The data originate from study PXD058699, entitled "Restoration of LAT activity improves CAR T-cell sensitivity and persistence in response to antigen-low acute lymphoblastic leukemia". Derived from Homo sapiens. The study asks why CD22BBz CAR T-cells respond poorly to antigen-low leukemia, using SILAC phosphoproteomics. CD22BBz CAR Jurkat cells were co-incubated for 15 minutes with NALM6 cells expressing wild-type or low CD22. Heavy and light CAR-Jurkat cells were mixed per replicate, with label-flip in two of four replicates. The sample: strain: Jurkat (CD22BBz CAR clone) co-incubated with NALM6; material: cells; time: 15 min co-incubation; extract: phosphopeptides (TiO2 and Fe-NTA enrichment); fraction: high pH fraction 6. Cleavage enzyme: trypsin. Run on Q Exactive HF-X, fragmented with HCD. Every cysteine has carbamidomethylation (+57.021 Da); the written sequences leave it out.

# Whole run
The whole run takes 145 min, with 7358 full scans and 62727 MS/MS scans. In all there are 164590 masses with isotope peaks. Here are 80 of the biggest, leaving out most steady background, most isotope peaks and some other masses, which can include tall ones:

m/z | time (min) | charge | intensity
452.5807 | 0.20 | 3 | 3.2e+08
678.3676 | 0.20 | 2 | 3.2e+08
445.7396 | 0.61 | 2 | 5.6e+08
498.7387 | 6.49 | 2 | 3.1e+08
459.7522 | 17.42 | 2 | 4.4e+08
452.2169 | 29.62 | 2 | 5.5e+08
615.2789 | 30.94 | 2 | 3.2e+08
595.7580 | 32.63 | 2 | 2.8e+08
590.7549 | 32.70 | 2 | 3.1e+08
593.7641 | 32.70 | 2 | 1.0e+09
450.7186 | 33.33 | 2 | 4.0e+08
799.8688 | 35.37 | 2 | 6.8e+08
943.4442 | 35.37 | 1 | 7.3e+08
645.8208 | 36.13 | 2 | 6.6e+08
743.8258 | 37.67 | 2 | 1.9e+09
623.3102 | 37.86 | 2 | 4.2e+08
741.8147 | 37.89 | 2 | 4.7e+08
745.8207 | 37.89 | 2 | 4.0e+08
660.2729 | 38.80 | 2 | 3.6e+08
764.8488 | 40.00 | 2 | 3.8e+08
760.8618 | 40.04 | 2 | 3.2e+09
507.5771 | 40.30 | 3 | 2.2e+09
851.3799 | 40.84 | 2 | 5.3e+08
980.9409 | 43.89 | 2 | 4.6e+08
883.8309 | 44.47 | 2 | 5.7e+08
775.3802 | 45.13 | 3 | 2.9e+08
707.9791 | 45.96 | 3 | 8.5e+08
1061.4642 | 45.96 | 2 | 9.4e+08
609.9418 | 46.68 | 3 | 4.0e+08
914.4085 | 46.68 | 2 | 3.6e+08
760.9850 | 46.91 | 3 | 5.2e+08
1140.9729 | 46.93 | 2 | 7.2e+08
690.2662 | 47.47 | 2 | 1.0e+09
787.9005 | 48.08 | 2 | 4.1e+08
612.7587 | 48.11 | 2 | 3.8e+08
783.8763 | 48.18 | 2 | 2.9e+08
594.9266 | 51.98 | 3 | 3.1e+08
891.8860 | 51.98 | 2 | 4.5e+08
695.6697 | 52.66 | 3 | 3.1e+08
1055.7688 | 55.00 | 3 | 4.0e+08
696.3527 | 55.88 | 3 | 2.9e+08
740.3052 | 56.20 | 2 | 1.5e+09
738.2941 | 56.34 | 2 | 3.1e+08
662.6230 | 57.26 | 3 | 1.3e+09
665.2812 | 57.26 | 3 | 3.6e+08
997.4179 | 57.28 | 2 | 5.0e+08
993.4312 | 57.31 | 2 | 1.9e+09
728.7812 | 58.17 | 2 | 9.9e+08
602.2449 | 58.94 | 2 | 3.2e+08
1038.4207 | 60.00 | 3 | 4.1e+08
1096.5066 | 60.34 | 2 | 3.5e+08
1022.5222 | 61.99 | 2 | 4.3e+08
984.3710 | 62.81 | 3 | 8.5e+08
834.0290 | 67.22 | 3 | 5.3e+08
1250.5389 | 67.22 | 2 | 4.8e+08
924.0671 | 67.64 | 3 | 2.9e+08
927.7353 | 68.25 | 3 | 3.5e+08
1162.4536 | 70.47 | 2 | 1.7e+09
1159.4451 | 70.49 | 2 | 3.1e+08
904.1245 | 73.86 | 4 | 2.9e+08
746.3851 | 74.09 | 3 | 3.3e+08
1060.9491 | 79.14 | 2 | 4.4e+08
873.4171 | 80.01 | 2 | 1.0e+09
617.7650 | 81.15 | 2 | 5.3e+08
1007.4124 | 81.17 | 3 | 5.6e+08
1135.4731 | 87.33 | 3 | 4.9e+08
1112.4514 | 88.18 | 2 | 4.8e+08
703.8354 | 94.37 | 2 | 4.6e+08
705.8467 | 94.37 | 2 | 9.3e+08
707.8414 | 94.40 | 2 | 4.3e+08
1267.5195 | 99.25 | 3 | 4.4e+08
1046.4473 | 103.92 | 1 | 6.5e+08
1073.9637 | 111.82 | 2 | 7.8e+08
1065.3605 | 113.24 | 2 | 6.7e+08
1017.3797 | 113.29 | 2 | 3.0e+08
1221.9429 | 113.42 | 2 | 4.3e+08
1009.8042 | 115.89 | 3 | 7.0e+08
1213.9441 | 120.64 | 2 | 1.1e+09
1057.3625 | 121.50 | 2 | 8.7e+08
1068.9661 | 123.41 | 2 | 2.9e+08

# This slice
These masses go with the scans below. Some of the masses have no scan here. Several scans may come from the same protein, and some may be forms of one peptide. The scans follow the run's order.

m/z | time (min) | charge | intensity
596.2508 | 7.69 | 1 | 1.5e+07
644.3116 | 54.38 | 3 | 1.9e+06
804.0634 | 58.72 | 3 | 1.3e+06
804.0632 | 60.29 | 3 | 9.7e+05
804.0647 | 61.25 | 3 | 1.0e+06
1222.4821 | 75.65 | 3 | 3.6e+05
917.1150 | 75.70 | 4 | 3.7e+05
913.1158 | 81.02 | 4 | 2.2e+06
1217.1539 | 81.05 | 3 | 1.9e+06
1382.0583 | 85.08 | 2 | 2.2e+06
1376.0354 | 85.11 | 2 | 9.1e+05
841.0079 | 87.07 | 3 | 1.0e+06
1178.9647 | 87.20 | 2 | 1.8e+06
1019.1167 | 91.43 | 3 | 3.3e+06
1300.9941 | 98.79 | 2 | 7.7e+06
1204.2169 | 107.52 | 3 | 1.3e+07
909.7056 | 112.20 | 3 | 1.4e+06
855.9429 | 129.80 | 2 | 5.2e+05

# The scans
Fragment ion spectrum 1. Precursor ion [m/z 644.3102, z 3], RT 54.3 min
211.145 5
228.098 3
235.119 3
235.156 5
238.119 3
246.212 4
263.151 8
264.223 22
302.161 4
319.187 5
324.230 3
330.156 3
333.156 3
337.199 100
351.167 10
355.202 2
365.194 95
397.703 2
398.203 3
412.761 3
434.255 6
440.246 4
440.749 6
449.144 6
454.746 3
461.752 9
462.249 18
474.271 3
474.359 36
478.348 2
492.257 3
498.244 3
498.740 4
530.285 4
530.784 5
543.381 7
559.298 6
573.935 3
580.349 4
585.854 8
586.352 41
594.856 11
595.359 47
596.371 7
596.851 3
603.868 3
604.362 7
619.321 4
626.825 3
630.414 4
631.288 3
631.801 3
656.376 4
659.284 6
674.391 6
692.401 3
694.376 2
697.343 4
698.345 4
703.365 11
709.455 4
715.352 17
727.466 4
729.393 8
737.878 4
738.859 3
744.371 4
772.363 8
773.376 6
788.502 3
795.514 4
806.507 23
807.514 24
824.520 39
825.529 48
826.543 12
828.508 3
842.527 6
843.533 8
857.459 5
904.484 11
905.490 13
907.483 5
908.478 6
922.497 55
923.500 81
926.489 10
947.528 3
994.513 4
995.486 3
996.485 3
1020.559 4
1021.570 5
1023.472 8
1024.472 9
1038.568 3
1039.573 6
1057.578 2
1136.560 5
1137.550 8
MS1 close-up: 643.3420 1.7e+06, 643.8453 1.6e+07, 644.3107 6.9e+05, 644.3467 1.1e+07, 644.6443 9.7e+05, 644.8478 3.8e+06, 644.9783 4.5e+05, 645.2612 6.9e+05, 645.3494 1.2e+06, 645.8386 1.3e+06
Ranked matches: {"SASLS(+79.97)PAAATHQSQIYGR(+6.02)": "weak"}
Interpreted peaks:
ion	m/z
b3-H2O	228.098
y11 2+	619.321
y13 2+	703.365
y6	729.393
y14-H3PO4 2+	737.878
y7	857.459
y8	994.513

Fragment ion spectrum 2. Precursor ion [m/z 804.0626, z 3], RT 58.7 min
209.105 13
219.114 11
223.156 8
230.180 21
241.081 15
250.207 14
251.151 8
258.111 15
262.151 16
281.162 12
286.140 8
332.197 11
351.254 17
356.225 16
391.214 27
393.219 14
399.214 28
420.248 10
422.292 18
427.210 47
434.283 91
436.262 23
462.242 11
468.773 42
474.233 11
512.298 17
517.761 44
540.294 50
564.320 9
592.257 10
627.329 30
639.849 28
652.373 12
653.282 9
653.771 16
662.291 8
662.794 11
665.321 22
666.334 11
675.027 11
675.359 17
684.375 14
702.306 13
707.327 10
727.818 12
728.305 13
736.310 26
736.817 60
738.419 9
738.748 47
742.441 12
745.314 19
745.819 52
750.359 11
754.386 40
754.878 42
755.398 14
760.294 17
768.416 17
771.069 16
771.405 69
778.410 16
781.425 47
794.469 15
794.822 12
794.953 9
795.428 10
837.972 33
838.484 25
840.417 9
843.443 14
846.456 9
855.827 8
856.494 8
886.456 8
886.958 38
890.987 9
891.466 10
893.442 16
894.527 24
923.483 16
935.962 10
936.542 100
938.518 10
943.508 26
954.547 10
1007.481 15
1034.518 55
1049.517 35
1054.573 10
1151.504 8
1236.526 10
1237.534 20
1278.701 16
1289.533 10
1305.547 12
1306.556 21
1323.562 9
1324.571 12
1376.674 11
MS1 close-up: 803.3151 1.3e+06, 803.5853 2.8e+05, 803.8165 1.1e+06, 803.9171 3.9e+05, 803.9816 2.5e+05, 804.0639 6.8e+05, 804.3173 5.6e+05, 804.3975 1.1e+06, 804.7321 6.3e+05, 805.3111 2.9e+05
Ranked matches: {"FAAHISPAQGS(+79.97)PK(+4.03)PPPAAS(+79.97)PGVR(+6.02)": "very strong"}
Interpreted peaks:
ion	m/z
b2	219.114
a4	399.214
y9-H3PO4 2+	420.248
b4	427.210
y4	434.283
b9 2+	462.242
y10-H3PO4 2+	468.773
a5	512.298
y10 2+	517.761
b5	540.294
b6	627.329
b13-H3PO4 2+	639.849
y13-NH3 2+	707.327
y8-H3PO4	742.441
parent-H3PO4 3+	771.405
b8	795.428
y8	840.417
y17-H3PO4 2+	843.443
y18-H3PO4 2+	886.958
b9	923.483
y18 2+	935.962
y10-H3PO4	936.542
y19-H3PO4 2+	943.508
y10	1034.518
b11-H3PO4	1049.517
b13-H3PO4	1278.701
b13	1376.674

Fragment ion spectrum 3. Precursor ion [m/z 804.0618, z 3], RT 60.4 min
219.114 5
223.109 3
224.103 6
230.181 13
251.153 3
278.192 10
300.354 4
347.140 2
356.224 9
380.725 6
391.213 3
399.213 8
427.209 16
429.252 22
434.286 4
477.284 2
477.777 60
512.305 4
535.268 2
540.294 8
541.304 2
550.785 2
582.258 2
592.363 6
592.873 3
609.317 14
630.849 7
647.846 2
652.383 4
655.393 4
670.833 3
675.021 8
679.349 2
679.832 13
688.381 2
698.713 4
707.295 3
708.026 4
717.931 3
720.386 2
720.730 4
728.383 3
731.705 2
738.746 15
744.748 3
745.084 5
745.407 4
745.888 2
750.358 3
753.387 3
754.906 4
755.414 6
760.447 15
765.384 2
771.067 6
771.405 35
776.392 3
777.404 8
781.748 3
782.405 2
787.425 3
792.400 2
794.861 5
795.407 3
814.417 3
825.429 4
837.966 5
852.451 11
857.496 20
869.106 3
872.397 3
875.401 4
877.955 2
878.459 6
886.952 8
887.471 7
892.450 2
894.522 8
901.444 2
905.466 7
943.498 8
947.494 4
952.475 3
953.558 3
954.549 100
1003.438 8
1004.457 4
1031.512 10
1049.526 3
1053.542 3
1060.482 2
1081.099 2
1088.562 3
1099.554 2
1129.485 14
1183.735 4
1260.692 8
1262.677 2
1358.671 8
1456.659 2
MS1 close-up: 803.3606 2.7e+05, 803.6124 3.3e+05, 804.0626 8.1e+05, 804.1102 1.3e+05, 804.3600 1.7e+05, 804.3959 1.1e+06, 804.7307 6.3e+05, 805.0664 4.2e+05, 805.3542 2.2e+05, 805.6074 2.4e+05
Same precursor as scan 2, but 2 min later. A modification may sit on another residue here, which would move the fragments between the two sites. Shared peaks include that scan's b2, b4, b5 and y4.
Ranked matches: {"FAAHIS(+79.97)PAQGS(+79.97)PK(+4.03)PPPAASPGVR(+6.02)": "very strong"}
Interpreted peaks:
ion	m/z
b2	219.114
int(PK(+4.03))	230.181
int(HI)	251.153
y8 2+	380.725
a4	399.213
b4	427.209
y9 2+	429.252
y4	434.286
y10 2+	477.777
b5	540.294
y12 2+	592.363
b6-H3PO4	609.317
y14-H3PO4 2+	655.393
b13-H3PO4 2+	679.832
b6	707.295
y8	760.447
parent-H3PO4 3+	771.405
b8-H3PO4	777.404
y16-NH3 2+	795.407
y17 2+	852.451
y9	857.496
y18-H3PO4 2+	886.952
b9-H3PO4	905.466
y19-H3PO4 2+	943.498
y10	954.549
b9	1003.438
b10	1060.482
b11-H3PO4	1129.485
y12	1183.735
b13-H3PO4	1358.671
b13	1456.659

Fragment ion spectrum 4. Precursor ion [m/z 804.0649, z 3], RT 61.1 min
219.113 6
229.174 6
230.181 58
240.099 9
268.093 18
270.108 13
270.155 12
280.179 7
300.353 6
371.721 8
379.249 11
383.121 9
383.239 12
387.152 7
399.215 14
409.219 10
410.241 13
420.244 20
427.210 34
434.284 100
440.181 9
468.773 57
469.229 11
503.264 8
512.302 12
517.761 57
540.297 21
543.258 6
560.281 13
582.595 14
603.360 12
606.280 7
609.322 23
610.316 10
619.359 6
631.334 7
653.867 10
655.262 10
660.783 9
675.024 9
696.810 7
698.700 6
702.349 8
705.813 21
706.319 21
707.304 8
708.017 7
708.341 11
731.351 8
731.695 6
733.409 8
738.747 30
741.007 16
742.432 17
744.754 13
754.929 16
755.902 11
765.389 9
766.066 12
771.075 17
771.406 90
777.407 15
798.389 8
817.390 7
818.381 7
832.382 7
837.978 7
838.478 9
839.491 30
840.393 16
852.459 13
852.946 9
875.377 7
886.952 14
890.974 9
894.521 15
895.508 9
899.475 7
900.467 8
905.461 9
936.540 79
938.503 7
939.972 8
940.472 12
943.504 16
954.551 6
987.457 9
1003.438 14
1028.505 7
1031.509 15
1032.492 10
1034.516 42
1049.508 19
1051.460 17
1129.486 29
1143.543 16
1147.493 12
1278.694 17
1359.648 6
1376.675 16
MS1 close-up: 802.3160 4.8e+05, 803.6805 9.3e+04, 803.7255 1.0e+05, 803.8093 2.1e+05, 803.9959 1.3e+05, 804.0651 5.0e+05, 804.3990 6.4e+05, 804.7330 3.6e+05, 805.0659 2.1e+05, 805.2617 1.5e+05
Same precursor as scan 2, but 2 min later. A modification may sit on another residue here, which would move the fragments between the two sites. Shared peaks include that scan's b2, b4, b5, b13, y4, y10 and y10 2+.
Ranked matches: {"FAAHIS(+79.97)PAQGSPK(+4.03)PPPAAS(+79.97)PGVR(+6.02)": "very strong"}
Interpreted peaks:
ion	m/z
b2	219.113
int(PK(+4.03))	230.181
y8-H3PO4 2+	371.721
a4	399.215
y9-H3PO4 2+	420.244
b4	427.210
y4	434.284
y10-H3PO4 2+	468.773
y9 2+	469.229
a5	512.302
y10 2+	517.761
b5	540.297
b6-H3PO4	609.322
b6	707.304
y8-H3PO4	742.432
y16-H3PO4 2+	754.929
parent-H3PO4 3+	771.406
b8-H3PO4	777.407
parent-NH3 3+	798.389
y9-H3PO4	839.491
y8	840.393
y17 2+	852.459
b8	875.377
y18-H3PO4 2+	886.952
b18 2+	905.461
y10-H3PO4	936.540
b19-H3PO4 2+	939.972
b19-H3PO4 2+ M+1	940.472
y19-H3PO4 2+	943.504
b9	1003.438
y10	1034.516
b11-H3PO4	1049.508
b11-H2O	1129.486
b11	1147.493
b13-H3PO4	1278.694
b13-NH3	1359.648
b13	1376.675

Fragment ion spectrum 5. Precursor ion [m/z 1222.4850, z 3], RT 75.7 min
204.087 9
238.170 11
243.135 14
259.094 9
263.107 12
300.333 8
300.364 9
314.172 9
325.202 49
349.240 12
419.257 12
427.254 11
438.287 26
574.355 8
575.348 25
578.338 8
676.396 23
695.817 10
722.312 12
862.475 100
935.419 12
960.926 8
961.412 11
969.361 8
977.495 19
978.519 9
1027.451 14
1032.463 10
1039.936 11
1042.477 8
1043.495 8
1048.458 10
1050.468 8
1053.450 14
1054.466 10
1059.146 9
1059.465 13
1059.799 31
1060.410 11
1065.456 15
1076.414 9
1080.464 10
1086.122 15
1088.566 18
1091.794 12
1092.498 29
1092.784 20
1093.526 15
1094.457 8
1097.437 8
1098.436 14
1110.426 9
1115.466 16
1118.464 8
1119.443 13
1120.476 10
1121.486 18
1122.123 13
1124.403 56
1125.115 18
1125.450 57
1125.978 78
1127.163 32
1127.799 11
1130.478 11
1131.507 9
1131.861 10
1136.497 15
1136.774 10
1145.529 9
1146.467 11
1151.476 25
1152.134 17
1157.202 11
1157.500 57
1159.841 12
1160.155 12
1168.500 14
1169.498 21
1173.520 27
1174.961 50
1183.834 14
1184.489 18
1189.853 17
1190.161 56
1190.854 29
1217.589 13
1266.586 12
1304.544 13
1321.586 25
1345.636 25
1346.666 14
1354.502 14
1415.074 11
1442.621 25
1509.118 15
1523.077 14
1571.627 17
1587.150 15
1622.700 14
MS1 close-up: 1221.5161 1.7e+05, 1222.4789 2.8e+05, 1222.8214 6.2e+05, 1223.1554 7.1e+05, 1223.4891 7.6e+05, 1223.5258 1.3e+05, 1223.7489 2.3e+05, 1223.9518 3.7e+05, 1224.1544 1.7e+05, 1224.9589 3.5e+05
Ranked matches: {"IALESEGR(+6.02)PEEQM(+15.99)ES(+79.97)DNCS(+79.97)GGDDDWTHLSSK(+4.03)": "strong"}
Interpreted peaks:
ion	m/z
y2	238.170
y3	325.202
b4	427.254
y4	438.287
y5	575.348
y6	676.396
y13-H3PO4 2+	695.817
b8	862.475
y8	977.495
b10	1088.566
b11	1217.589
y12-NH3	1304.544
y12	1321.586

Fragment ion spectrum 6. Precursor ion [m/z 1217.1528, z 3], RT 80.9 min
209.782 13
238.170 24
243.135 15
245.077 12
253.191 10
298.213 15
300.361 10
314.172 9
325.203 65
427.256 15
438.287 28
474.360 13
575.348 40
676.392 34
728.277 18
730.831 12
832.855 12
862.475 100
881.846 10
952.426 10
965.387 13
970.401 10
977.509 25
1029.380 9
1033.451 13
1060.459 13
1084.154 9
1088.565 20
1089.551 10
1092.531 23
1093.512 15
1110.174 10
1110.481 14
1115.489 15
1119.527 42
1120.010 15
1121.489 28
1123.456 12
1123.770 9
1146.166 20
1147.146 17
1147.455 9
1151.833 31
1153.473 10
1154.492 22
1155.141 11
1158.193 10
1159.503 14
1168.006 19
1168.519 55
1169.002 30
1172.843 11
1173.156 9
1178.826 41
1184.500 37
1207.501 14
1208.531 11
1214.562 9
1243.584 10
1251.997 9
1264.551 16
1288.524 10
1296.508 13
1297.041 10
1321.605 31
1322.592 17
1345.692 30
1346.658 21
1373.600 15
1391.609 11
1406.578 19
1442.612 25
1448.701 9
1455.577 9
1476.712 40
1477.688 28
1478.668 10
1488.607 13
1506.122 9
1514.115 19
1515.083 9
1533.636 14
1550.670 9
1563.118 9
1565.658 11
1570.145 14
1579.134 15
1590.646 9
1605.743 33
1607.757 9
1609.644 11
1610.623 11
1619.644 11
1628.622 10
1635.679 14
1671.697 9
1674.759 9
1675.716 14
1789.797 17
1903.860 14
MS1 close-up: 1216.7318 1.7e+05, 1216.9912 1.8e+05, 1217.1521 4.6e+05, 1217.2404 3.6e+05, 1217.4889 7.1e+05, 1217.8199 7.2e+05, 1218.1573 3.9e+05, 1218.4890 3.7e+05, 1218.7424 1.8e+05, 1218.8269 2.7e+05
Relative to scan 5, the neutral mass is about 16.00 Da lighter. Recurring here: that scan's b10, y2, y3, y4, y5, y6, y8 and y12.
Ranked matches: {"IALESEGR(+6.02)PEEQMES(+79.97)DNCS(+79.97)GGDDDWTHLSSK(+4.03)": "very strong"}
Interpreted peaks:
ion	m/z
y2	238.170
b3	298.213
int(ALE)	314.172
y3	325.203
b4	427.256
y4	438.287
y5	575.348
y6	676.392
y15-H3PO4 2+	832.855
b8	862.475
y15 2+	881.846
b17-H3PO4 2+	952.426
y8	977.509
b10	1088.565
y9	1092.531
parent-H3PO4 3+	1184.500
y12	1321.605
b12	1345.692
b13	1476.712
y13	1488.607
y14-H3PO4	1550.670
y27-H3PO4 2+	1563.118
b14	1605.743
b15-H3PO4	1674.759
b16-H3PO4	1789.797
b17-H3PO4	1903.860

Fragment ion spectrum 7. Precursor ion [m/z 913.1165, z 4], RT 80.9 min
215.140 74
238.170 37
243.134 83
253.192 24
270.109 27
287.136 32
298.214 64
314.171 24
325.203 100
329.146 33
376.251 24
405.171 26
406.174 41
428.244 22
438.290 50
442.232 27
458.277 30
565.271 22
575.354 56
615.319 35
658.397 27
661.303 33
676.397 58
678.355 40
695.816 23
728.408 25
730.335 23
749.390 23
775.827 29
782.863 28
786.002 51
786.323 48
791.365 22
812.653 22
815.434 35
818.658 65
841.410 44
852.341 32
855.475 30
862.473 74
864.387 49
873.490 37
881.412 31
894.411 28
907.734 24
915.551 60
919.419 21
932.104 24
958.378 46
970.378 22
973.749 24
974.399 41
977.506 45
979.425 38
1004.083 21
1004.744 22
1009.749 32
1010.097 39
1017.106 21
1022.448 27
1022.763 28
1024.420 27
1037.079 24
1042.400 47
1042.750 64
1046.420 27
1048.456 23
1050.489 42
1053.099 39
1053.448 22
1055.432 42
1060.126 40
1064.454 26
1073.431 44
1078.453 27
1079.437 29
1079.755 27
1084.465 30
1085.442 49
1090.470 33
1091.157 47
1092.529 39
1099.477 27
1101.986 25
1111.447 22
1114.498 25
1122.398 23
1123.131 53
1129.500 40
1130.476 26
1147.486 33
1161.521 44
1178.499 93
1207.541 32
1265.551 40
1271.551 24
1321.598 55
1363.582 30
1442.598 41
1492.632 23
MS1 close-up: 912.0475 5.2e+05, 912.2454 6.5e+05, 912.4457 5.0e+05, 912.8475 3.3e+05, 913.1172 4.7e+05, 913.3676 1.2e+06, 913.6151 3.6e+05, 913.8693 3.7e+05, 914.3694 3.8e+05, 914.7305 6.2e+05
Same neutral mass as scan 6, at another charge and at about the same time. A modification may sit on another residue here, which would move the fragments between the two sites. Shared peaks include scan 6's b3, y2, y3, y4, y6, y8, y9 and y12.
Ranked matches: {"IALES(+79.97)EGR(+6.02)PEEQMESDNCS(+79.97)GGDDDWTHLSSK(+4.03)": "moderate", "IALESEGR(+6.02)PEEQMES(+79.97)DNCS(+79.97)GGDDDWTHLSSK(+4.03)": "very weak"}
Positional isomers that this scan does not fully resolve.
Interpreted peaks under the best match:
ion	m/z
y2	238.170
b3	298.214
y3	325.203
y4	438.290
y12 2+	661.303
y6	676.397
y13-H3PO4 2+	695.816
y14-H3PO4 2+	775.827
y7	862.473
y8	977.506
y9	1092.529
y12	1321.598

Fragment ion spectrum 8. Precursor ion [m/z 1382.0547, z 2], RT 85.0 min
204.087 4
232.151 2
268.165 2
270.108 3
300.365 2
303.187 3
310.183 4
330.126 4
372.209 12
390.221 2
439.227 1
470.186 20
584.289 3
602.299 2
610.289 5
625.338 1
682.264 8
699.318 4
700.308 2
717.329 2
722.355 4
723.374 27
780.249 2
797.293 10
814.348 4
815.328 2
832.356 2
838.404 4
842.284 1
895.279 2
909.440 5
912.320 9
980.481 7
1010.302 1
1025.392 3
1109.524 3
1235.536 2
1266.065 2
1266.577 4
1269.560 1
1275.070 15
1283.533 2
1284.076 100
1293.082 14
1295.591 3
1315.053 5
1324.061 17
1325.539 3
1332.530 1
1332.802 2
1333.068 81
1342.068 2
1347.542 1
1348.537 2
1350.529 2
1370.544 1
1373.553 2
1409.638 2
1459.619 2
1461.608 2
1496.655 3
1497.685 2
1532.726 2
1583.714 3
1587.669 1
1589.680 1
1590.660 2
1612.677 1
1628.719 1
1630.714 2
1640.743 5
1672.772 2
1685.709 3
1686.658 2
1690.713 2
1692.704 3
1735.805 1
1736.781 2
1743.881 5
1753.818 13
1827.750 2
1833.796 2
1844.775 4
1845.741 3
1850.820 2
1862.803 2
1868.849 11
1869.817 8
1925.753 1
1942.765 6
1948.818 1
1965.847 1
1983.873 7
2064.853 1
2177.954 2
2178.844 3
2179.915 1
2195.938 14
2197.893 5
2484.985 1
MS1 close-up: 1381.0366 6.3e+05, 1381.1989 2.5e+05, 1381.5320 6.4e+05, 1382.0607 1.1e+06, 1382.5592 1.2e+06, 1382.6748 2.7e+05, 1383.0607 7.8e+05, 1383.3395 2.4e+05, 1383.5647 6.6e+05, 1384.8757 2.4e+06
Ranked matches: {"R(+6.02)S(+79.97)AS(+79.97)PDDDLGSSNWEAADLGNEER(+6.02)": "very strong"}
Interpreted peaks:
ion	m/z
b2-H3PO4	232.151
b3-H3PO4	303.187
y2	310.183
b2	330.126
y3	439.227
b4-H3PO4	470.186
y5	610.289
b6-H3PO4	682.264
y6	723.374
b6	780.249
b7-H3PO4	797.293
y7	838.404
b7	895.279
y8	909.440
b8-H3PO4	912.320
y9	980.481
b8	1010.302
y10	1109.524
y11	1295.591
parent-H3PO4 2+	1333.068
b13-H3PO4	1370.544
parent-NH3 2+	1373.553
y12	1409.638
y14	1583.714
y15	1640.743
y16-H2O	1735.805
y16-NH3	1736.781
y16	1753.818
b17-H3PO4	1827.750
y17-H2O	1850.820
y17	1868.849
b18-H3PO4	1942.765
y18-H2O	1965.847
y18	1983.873
y20-H2O	2177.954
y20	2195.938
b23-H3PO4	2484.985

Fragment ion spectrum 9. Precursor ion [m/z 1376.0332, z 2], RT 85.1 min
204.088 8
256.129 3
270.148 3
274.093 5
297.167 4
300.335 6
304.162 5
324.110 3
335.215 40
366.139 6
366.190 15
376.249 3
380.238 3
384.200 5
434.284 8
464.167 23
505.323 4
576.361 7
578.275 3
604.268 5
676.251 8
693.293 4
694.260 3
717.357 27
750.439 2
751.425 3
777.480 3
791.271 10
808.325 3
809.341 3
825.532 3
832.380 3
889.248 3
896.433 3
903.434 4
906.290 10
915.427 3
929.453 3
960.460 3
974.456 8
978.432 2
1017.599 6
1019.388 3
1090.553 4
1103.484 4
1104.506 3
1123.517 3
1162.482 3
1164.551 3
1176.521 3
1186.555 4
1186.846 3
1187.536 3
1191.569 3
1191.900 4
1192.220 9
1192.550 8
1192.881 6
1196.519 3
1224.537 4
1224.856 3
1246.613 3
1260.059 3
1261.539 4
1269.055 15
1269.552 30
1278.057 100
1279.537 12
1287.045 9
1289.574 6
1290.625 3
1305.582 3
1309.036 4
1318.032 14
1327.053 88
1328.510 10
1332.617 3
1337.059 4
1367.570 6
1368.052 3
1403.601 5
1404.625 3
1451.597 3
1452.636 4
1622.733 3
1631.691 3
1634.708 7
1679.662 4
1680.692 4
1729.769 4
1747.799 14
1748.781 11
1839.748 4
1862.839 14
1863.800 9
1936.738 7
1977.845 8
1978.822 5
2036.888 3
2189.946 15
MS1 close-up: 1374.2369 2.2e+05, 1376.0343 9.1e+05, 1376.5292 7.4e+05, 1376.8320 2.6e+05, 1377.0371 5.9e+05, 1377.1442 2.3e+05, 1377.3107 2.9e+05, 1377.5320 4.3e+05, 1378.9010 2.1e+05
Ranked matches: {"RS(+79.97)AS(+79.97)PDDDLGSSNWEAADLGNEER": "very strong"}
Interpreted peaks:
ion	m/z
b3-H3PO4	297.167
y2	304.162
b2	324.110
b4-H3PO4	464.167
y5	604.268
b6-H3PO4	676.251
y6	717.357
b7-H3PO4	791.271
y15-NH3 2+	809.341
y7	832.380
b7	889.248
y8	903.434
b8-H3PO4	906.290
y9	974.456
b9-H3PO4	1019.388
y10	1103.484
y11	1289.574
parent-H3PO4 2+	1327.053
y12	1403.601
y15	1634.708
b15-H3PO4	1679.662
y16-H2O	1729.769
y16	1747.799
y17	1862.839
b18-H3PO4	1936.738
y18	1977.845
y20	2189.946

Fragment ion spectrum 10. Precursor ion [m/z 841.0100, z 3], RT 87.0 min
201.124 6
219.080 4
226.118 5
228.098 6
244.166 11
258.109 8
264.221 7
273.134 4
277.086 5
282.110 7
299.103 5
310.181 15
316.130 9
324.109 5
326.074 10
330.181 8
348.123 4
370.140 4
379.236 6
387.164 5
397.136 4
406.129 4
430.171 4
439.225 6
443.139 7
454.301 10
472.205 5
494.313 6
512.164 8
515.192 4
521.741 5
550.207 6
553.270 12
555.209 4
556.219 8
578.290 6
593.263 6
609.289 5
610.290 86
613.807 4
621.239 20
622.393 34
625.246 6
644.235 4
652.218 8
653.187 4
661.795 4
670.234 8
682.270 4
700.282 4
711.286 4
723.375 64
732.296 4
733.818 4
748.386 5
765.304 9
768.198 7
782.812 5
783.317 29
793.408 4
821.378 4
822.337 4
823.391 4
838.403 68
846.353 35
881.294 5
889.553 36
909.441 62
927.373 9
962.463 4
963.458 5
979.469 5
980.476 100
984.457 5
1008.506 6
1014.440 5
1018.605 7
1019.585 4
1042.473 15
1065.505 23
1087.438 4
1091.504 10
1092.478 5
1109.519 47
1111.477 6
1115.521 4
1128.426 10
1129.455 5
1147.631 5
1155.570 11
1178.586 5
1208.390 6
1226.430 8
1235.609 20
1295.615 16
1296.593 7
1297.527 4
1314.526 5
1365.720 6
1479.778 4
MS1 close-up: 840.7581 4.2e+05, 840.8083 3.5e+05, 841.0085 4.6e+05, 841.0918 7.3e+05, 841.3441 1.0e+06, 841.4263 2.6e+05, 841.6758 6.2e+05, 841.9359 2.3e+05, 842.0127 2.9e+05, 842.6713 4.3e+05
Relative to scan 8, the neutral mass is about 242.09 Da lighter. The peaks in common include scan 8's y3, y5, y6, y7, y8, y9, y10 and y11. Moved by the same mass: scan 8's b7 to 653.187 (b6 here).
Ranked matches: {"SAS(+79.97)PDDDLGSSNWEAADLGNEER(+6.02)": "moderate", "S(+79.97)ASPDDDLGSSNWEAADLGNEER(+6.02)": "very weak"}
Positional isomers that this scan does not fully resolve.
Interpreted peaks under the best match:
ion	m/z
b3-H3PO4	228.098
int(AAD)	258.109
y2	310.181
int(WE)	316.130
b3	326.074
int(NWE)	430.171
y3	439.225
int(PDDD)	443.139
y4	553.270
b6-H3PO4	555.209
y5-NH3	593.263
y5	610.290
b6	653.187
b7-H3PO4	670.234
y6	723.375
b8-H3PO4	783.317
y7-NH3	821.378
y7	838.403
b8	881.294
y8	909.441
b10-H3PO4	927.373
y9-H2O	962.463
y9-NH3	963.458
y9	980.476
y10-H2O	1091.504
y10-NH3	1092.478
y10	1109.519
b12	1226.430
y11	1295.615
b13-H3PO4	1314.526

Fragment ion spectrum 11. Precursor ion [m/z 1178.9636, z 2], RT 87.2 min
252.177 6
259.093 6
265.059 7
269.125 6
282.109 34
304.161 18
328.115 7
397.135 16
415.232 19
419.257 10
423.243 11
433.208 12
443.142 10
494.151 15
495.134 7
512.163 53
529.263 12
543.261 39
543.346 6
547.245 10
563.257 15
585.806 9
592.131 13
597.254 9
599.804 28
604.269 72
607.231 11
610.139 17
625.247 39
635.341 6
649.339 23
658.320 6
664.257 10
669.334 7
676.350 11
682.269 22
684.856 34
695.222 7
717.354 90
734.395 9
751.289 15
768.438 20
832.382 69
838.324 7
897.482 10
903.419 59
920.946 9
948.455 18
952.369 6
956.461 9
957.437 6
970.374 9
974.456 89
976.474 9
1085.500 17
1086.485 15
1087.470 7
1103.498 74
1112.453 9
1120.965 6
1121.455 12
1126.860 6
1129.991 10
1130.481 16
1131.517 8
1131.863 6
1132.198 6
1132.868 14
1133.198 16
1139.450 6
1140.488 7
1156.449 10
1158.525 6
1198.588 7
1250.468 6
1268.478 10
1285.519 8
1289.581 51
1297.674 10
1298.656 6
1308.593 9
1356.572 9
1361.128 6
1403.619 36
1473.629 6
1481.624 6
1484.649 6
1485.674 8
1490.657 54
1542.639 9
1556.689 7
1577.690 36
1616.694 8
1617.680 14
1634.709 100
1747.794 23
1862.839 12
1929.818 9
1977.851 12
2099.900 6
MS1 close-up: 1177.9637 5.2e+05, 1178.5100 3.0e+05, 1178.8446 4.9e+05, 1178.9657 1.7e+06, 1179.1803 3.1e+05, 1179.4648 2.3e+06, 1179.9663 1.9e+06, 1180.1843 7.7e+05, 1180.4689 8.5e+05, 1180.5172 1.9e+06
Relative to scan 9, the neutral mass is about 394.14 Da lighter. Shared peaks include that scan's y9, y10, y11, y12, y15, y16, y17 and y18.
Ranked matches: {"S(+79.97)PDDDLGSSNWEAADLGNEER": "very strong"}
Interpreted peaks:
ion	m/z
int(EE)	259.093
b2	265.059
b3-H3PO4	282.109
y2	304.161
int(PDD)	328.115
b4-H3PO4	397.135
y3	433.208
int(PDDD)	443.142
b5-H3PO4	512.163
y4	547.245
b5-H2O	592.131
y5	604.269
b5	610.139
b6-H3PO4	625.247
b7-H3PO4	682.269
y6	717.354
y7	832.382
y8	903.419
y9-NH3	957.437
b10-H3PO4	970.374
y9	974.456
y10-H2O	1085.500
y10	1103.498
b11-H3PO4	1156.449
y11	1289.581
y12	1403.619
y13-NH3	1473.629
y13	1490.657
y14	1577.690
y15-H2O	1616.694
y15-NH3	1617.680
y15	1634.709
y16	1747.794
y17	1862.839
y18	1977.851

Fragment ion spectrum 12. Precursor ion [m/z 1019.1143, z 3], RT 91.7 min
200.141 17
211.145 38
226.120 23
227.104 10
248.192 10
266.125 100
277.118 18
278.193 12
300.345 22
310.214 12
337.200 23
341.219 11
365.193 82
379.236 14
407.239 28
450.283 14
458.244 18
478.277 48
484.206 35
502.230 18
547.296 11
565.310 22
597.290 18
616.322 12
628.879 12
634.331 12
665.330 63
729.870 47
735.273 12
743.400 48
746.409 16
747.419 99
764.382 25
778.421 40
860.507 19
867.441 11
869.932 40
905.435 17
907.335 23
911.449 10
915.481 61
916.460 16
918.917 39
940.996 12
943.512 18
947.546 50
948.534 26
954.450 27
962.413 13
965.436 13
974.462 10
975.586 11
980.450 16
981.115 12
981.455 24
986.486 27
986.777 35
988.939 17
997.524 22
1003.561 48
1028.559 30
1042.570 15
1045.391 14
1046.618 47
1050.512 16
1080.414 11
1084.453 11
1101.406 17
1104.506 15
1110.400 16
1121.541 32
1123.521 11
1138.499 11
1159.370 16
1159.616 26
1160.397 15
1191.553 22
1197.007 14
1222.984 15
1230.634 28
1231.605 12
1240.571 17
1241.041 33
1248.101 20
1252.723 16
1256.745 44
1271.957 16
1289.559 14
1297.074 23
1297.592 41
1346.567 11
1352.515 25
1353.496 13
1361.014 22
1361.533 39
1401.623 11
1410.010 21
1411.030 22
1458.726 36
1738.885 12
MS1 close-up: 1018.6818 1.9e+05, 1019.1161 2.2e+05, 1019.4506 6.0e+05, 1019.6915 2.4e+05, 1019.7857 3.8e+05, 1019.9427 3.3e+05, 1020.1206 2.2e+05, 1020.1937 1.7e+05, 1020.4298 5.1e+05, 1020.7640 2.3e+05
Ranked matches: {"AGHVLSSSAGNS(+79.97)APNS(+79.97)PMAMLHIGSNPER(+6.02)": "moderate", "AGHVLSSS(+79.97)AGNSAPNS(+79.97)PMAMLHIGSNPER(+6.02)": "very weak", "AGHVLSS(+79.97)SAGNSAPNS(+79.97)PMAMLHIGSNPER(+6.02)": "very weak"}
Positional isomers that this scan does not fully resolve.
Interpreted peaks under the best match:
ion	m/z
b3	266.125
a4	337.200
b4	365.193
y3	407.239
a5	450.283
y8 2+	458.244
b5	478.277
b6-H2O	547.296
b6	565.310
b7-H2O	634.331
y6	665.330
y13 2+	729.870
y14-H3PO4 2+	764.382
y7	778.421
b10	867.441
y16-H3PO4 2+	869.932
y17-H3PO4 2+	905.435
y8	915.481
y16 2+	918.917
y17 2+	954.450
y18-H3PO4 2+	988.939
y9	1028.559
b12-H3PO4	1050.512
b13-H3PO4	1121.541
y10	1159.616
y11	1230.634
y25-H3PO4 2+	1297.074
y13	1458.726

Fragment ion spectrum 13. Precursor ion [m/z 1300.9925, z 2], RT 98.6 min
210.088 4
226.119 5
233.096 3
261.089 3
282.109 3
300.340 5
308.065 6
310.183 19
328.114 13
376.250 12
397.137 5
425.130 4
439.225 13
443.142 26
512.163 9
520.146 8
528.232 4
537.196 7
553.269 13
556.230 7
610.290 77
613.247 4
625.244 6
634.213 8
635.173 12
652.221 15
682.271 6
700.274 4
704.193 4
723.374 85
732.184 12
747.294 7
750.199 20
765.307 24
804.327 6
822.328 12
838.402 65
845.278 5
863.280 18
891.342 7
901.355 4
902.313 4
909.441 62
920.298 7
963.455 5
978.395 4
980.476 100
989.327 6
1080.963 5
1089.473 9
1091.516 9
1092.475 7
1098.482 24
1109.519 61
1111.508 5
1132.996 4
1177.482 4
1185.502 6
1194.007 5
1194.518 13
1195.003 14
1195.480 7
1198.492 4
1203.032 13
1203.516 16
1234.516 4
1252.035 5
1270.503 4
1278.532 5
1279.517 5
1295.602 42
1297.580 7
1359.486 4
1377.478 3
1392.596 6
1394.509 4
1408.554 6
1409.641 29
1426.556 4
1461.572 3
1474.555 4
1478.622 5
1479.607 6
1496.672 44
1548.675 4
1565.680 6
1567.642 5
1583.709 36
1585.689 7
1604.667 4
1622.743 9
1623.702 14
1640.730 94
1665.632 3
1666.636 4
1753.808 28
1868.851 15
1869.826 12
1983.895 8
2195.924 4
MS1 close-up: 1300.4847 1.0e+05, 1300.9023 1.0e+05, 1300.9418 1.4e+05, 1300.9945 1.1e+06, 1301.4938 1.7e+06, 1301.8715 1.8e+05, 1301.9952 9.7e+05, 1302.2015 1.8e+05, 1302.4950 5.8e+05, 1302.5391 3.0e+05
Against scan 8, the neutral mass is about 162.12 Da lighter. The peaks in common include scan 8's y9, y10, y11, y12, y14, y15, y16 and y17.
Ranked matches: {"S(+79.97)AS(+79.97)PDDDLGSSNWEAADLGNEER(+6.02)": "very strong"}
Interpreted peaks:
ion	m/z
b3-H3PO4	308.065
y2	310.183
int(PDD)	328.114
y3	439.225
int(PDDD)	443.142
b5-H3PO4	520.146
y4	553.269
int(PDDDL)	556.230
y5	610.290
int(PDDDLG)	613.247
b6-H3PO4	635.173
y6	723.374
b7-H3PO4	750.199
y7	838.402
b8-H3PO4	863.280
y8	909.441
b9-H3PO4	920.298
y9-NH3	963.455
y9	980.476
y20-H2O 2+	1089.473
y10-H2O	1091.516
y20 2+	1098.482
y10	1109.519
y21-H3PO4 2+	1132.996
y11	1295.602
y12	1409.641
y13	1496.672
y14	1583.709
y15-NH3	1623.702
y15	1640.730
y16	1753.808
y17	1868.851

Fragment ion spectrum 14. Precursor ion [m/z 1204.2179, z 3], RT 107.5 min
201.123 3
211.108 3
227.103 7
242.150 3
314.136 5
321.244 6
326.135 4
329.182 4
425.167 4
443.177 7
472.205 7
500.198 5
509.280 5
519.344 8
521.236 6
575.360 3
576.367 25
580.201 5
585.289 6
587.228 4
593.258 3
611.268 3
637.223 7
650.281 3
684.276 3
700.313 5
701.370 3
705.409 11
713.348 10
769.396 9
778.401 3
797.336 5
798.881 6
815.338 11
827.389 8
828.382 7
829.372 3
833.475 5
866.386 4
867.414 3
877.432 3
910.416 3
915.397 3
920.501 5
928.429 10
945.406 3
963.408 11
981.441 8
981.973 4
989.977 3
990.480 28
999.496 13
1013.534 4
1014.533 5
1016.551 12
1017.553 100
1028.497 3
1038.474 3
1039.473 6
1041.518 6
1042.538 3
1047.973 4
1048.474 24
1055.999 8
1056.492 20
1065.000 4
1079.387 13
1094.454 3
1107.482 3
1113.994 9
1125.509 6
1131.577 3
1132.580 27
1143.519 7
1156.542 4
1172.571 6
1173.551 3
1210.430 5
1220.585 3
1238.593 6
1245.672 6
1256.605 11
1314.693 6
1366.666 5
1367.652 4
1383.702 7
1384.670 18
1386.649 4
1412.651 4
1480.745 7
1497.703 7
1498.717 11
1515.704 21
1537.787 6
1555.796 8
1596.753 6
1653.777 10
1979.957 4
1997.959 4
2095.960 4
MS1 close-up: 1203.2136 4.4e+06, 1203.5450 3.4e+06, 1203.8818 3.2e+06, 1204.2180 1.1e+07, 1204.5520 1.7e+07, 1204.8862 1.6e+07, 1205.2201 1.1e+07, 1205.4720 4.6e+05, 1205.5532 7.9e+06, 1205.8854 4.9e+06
Ranked matches: {"EVDPSTGELQSLQMPESEGPSS(+79.97)LDPSQEGPTGLK(+4.03)": "strong", "EVDPSTGELQSLQMPESEGPS(+79.97)SLDPSQEGPTGLK(+4.03)": "very weak"}
Positional isomers that this scan does not fully resolve.
Interpreted peaks under the best match:
ion	m/z
a2	201.123
b2-H2O	211.108
int(PE)	227.103
int(LQ)	242.150
int(PES)	314.136
y3	321.244
b3-H2O	326.135
int(LQS)	329.182
int(PESE)	443.177
int(PSTGE)	472.205
int(PESEG)	500.198
y10 2+	509.280
y5	519.344
y6	576.367
int(PSS(+79.97)LD)	580.201
int(PSTGEL)	585.289
b6-H2O	611.268
y14-H3PO4 2+	701.370
y7	705.409
y16-H3PO4 2+	778.401
b8-H2O	797.336
y15 2+	798.881
b8	815.338
y16 2+	827.389
y8	833.475
b9-H2O	910.416
y9	920.501
b9	928.429
y10	1017.553
a10	1028.497
b10-H2O	1038.474
y20 2+	1048.474
b10	1056.492
y21-H3PO4 2+	1065.000
y21 2+	1113.994
b11-H2O	1125.509
y11	1132.580
b11	1143.519
b12-H2O	1238.593
y12	1245.672
b12	1256.605
y13-H3PO4	1314.693
b13	1384.670
b14-H2O	1497.703
b14-H2O M+1	1498.717
b14	1515.704
y16-H3PO4	1555.796
y15	1596.753
y16	1653.777
y20-H3PO4	1997.959
y20	2095.960

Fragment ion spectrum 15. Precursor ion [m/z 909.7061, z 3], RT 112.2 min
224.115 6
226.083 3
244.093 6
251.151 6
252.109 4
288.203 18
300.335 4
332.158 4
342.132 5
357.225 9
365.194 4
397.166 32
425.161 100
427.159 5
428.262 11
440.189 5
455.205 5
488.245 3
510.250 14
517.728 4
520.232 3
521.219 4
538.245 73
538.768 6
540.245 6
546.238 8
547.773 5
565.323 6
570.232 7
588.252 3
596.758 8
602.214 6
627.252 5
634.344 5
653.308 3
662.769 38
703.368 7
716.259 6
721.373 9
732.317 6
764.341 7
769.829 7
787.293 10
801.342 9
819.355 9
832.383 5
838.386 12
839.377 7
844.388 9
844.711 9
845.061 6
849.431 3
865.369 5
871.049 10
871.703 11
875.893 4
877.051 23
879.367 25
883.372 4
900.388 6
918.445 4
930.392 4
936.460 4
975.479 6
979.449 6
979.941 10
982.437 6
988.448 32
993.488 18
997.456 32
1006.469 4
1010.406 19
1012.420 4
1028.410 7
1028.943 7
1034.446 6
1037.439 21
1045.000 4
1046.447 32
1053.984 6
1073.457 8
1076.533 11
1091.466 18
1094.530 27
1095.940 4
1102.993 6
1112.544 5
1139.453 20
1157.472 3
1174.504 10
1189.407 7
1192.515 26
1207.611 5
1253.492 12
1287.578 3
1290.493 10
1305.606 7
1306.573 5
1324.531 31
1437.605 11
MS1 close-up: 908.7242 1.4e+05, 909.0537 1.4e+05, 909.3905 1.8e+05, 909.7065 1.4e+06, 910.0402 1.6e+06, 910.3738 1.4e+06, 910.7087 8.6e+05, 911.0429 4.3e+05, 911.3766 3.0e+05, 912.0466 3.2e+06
Ranked matches: {"(+42.01)-MNHLPEDMENALTGSQSS(+79.97)HAS(+79.97)LR": "strong", "(+42.01)-MNHLPEDMENALTGSQS(+79.97)SHAS(+79.97)LR": "very weak"}
Positional isomers that this scan does not fully resolve.
Interpreted peaks under the best match:
ion	m/z
int(NH-CO)	224.115
int(EN-H2O)	226.083
int(EN)	244.093
int(HL)	251.151
int(NH)	252.109
y2	288.203
y5 2+	332.158
int(PED)	342.132
y3-H3PO4	357.225
int(NHL)	365.194
a3	397.166
b3	425.161
y4-H3PO4	428.262
b7 2+	440.189
y3	455.205
a4	510.250
y9-H3PO4 2+	517.728
b4-H2O	520.232
b4-NH3	521.219
b4	538.245
y10-H3PO4 2+	546.238
y5-H3PO4	565.323
b9 2+	570.232
y11-H3PO4 2+	596.758
int(PEDME)	602.214
b10 2+	627.252
y12-H3PO4 2+	653.308
b11 2+	662.769
int(PEDMEN)	716.259
y6-H3PO4	732.317
b6	764.341
b13 2+	769.829
y7-H3PO4	819.355
y16-H3PO4 2+	875.893
parent-H3PO4 3+	877.051
b7	879.367
b8	1010.406
y9-H3PO4	1034.446
y19-H3PO4 2+	1046.447
y10-H3PO4	1091.466
y20-H3PO4 2+	1102.993
b9	1139.453
y11-H3PO4	1192.515
b10	1253.492
y11	1290.493
y12-H3PO4	1305.606
b11	1324.531
b12	1437.605

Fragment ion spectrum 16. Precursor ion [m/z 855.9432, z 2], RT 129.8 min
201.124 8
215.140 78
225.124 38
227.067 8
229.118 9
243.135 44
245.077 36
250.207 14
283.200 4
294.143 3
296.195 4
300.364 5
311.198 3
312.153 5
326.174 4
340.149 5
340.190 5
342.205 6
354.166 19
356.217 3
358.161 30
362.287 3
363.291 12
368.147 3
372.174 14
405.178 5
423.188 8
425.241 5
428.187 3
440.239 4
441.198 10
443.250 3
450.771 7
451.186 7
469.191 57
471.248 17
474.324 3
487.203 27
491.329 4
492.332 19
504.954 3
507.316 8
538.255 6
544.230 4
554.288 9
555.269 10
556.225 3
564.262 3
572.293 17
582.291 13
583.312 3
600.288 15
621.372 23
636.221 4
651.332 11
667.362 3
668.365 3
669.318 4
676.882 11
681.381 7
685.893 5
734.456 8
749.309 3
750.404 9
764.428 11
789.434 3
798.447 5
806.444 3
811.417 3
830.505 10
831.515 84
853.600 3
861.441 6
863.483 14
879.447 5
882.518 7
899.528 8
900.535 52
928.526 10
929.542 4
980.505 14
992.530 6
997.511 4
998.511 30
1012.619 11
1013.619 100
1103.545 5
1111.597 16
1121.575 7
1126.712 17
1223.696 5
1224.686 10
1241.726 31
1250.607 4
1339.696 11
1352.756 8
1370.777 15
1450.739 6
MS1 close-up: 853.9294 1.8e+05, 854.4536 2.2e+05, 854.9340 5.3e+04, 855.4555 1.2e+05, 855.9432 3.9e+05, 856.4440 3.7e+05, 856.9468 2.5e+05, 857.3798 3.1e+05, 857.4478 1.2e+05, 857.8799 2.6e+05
Ranked matches: {"ELEDLLS(+79.97)PLEELVK(+4.03)": "very strong"}
Interpreted peaks:
ion	m/z
int(DL-CO)	201.124
a2	215.140
b2-H2O	225.124
int(ED-H2O)	227.067
int(DL)	229.118
b2	243.135
int(ED)	245.077
y2	250.207
int(LED-H2O)	340.149
int(DLL)	342.205
b3-H2O	354.166
int(LED)	358.161
y3	363.291
b3	372.174
y8-H3PO4 2+	450.771
b4-H2O	469.191
int(LEDL)	471.248
y4-H2O	474.324
b4	487.203
y4	492.332
y9-H3PO4 2+	507.316
a5	572.293
b5	600.288
y5	621.372
int(PLEELV)	681.381
y12-H3PO4 2+	685.893
y6	734.456
y7	831.515
b8-H3PO4	879.447
y8-H3PO4	900.535
y8-H2O	980.505
b9-H3PO4	992.530
y8	998.511
y9-H3PO4	1013.619
y9	1111.597
b10-H3PO4	1121.575
y10-H3PO4	1126.712
y10	1224.686
y11-H3PO4	1241.726
b11-H3PO4	1250.607
y11	1339.696
y12-H3PO4	1370.777
y12-H2O	1450.739

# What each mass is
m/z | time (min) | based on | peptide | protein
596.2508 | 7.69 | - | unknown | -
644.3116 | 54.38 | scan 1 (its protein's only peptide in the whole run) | SASLS(+79.97)PAAATHQSQIYGR(+6.02) (only a guess) | KAT6B, if the peptide is right (rests on one peptide)
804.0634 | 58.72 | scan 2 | FAAHISPAQGS(+79.97)PK(+4.03)PPPAAS(+79.97)PGVR(+6.02) | TFEB
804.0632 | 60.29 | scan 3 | FAAHIS(+79.97)PAQGS(+79.97)PK(+4.03)PPPAASPGVR(+6.02) | TFEB
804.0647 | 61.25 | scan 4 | FAAHIS(+79.97)PAQGSPK(+4.03)PPPAAS(+79.97)PGVR(+6.02) | TFEB
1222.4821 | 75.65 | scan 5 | IALESEGR(+6.02)PEEQM(+15.99)ES(+79.97)DNCS(+79.97)GGDDDWTHLSSK(+4.03) | SQSTM1
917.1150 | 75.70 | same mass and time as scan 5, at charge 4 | IALESEGR(+6.02)PEEQM(+15.99)ES(+79.97)DNCS(+79.97)GGDDDWTHLSSK(+4.03) | SQSTM1
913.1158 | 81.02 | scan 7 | IALES(+79.97)EGR(+6.02)PEEQMESDNCS(+79.97)GGDDDWTHLSSK(+4.03) (site uncertain) | SQSTM1
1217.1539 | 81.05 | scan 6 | IALESEGR(+6.02)PEEQMES(+79.97)DNCS(+79.97)GGDDDWTHLSSK(+4.03) | SQSTM1
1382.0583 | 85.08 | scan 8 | R(+6.02)S(+79.97)AS(+79.97)PDDDLGSSNWEAADLGNEER(+6.02) | SMAP
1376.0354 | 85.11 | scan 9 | RS(+79.97)AS(+79.97)PDDDLGSSNWEAADLGNEER | SMAP
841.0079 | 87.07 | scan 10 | SAS(+79.97)PDDDLGSSNWEAADLGNEER(+6.02) (site uncertain) | SMAP
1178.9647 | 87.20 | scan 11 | S(+79.97)PDDDLGSSNWEAADLGNEER | SMAP
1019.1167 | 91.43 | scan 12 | AGHVLSSSAGNS(+79.97)APNS(+79.97)PMAMLHIGSNPER(+6.02) (site uncertain) | TFEB
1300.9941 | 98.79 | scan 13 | S(+79.97)AS(+79.97)PDDDLGSSNWEAADLGNEER(+6.02) | SMAP
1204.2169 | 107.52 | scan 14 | EVDPSTGELQSLQMPESEGPSS(+79.97)LDPSQEGPTGLK(+4.03) (site uncertain) | SQSTM1
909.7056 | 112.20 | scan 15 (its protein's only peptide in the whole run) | (+42.01)-MNHLPEDMENALTGSQSS(+79.97)HAS(+79.97)LR (site uncertain) | STARD3NL (rests on one peptide)
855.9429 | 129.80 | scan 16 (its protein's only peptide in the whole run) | ELEDLLS(+79.97)PLEELVK(+4.03) | NUP62 (rests on one peptide)

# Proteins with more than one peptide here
- Scans 2, 3, 4 and 12: 2 peptides of Transcription factor EB (TFEB, P19484). These scans cover residues 104-155 of its 476 residues.
- Scans 5, 6, 7 and 14: 2 peptides of Sequestosome-1 (SQSTM1, Q13501). These scans cover residues 314-378 of its 440 residues.
- Scans 8, 9, 10, 11 and 13: 3 peptides of Small acidic protein (SMAP, O00193). These scans cover residues 14-37 of its 183 residues.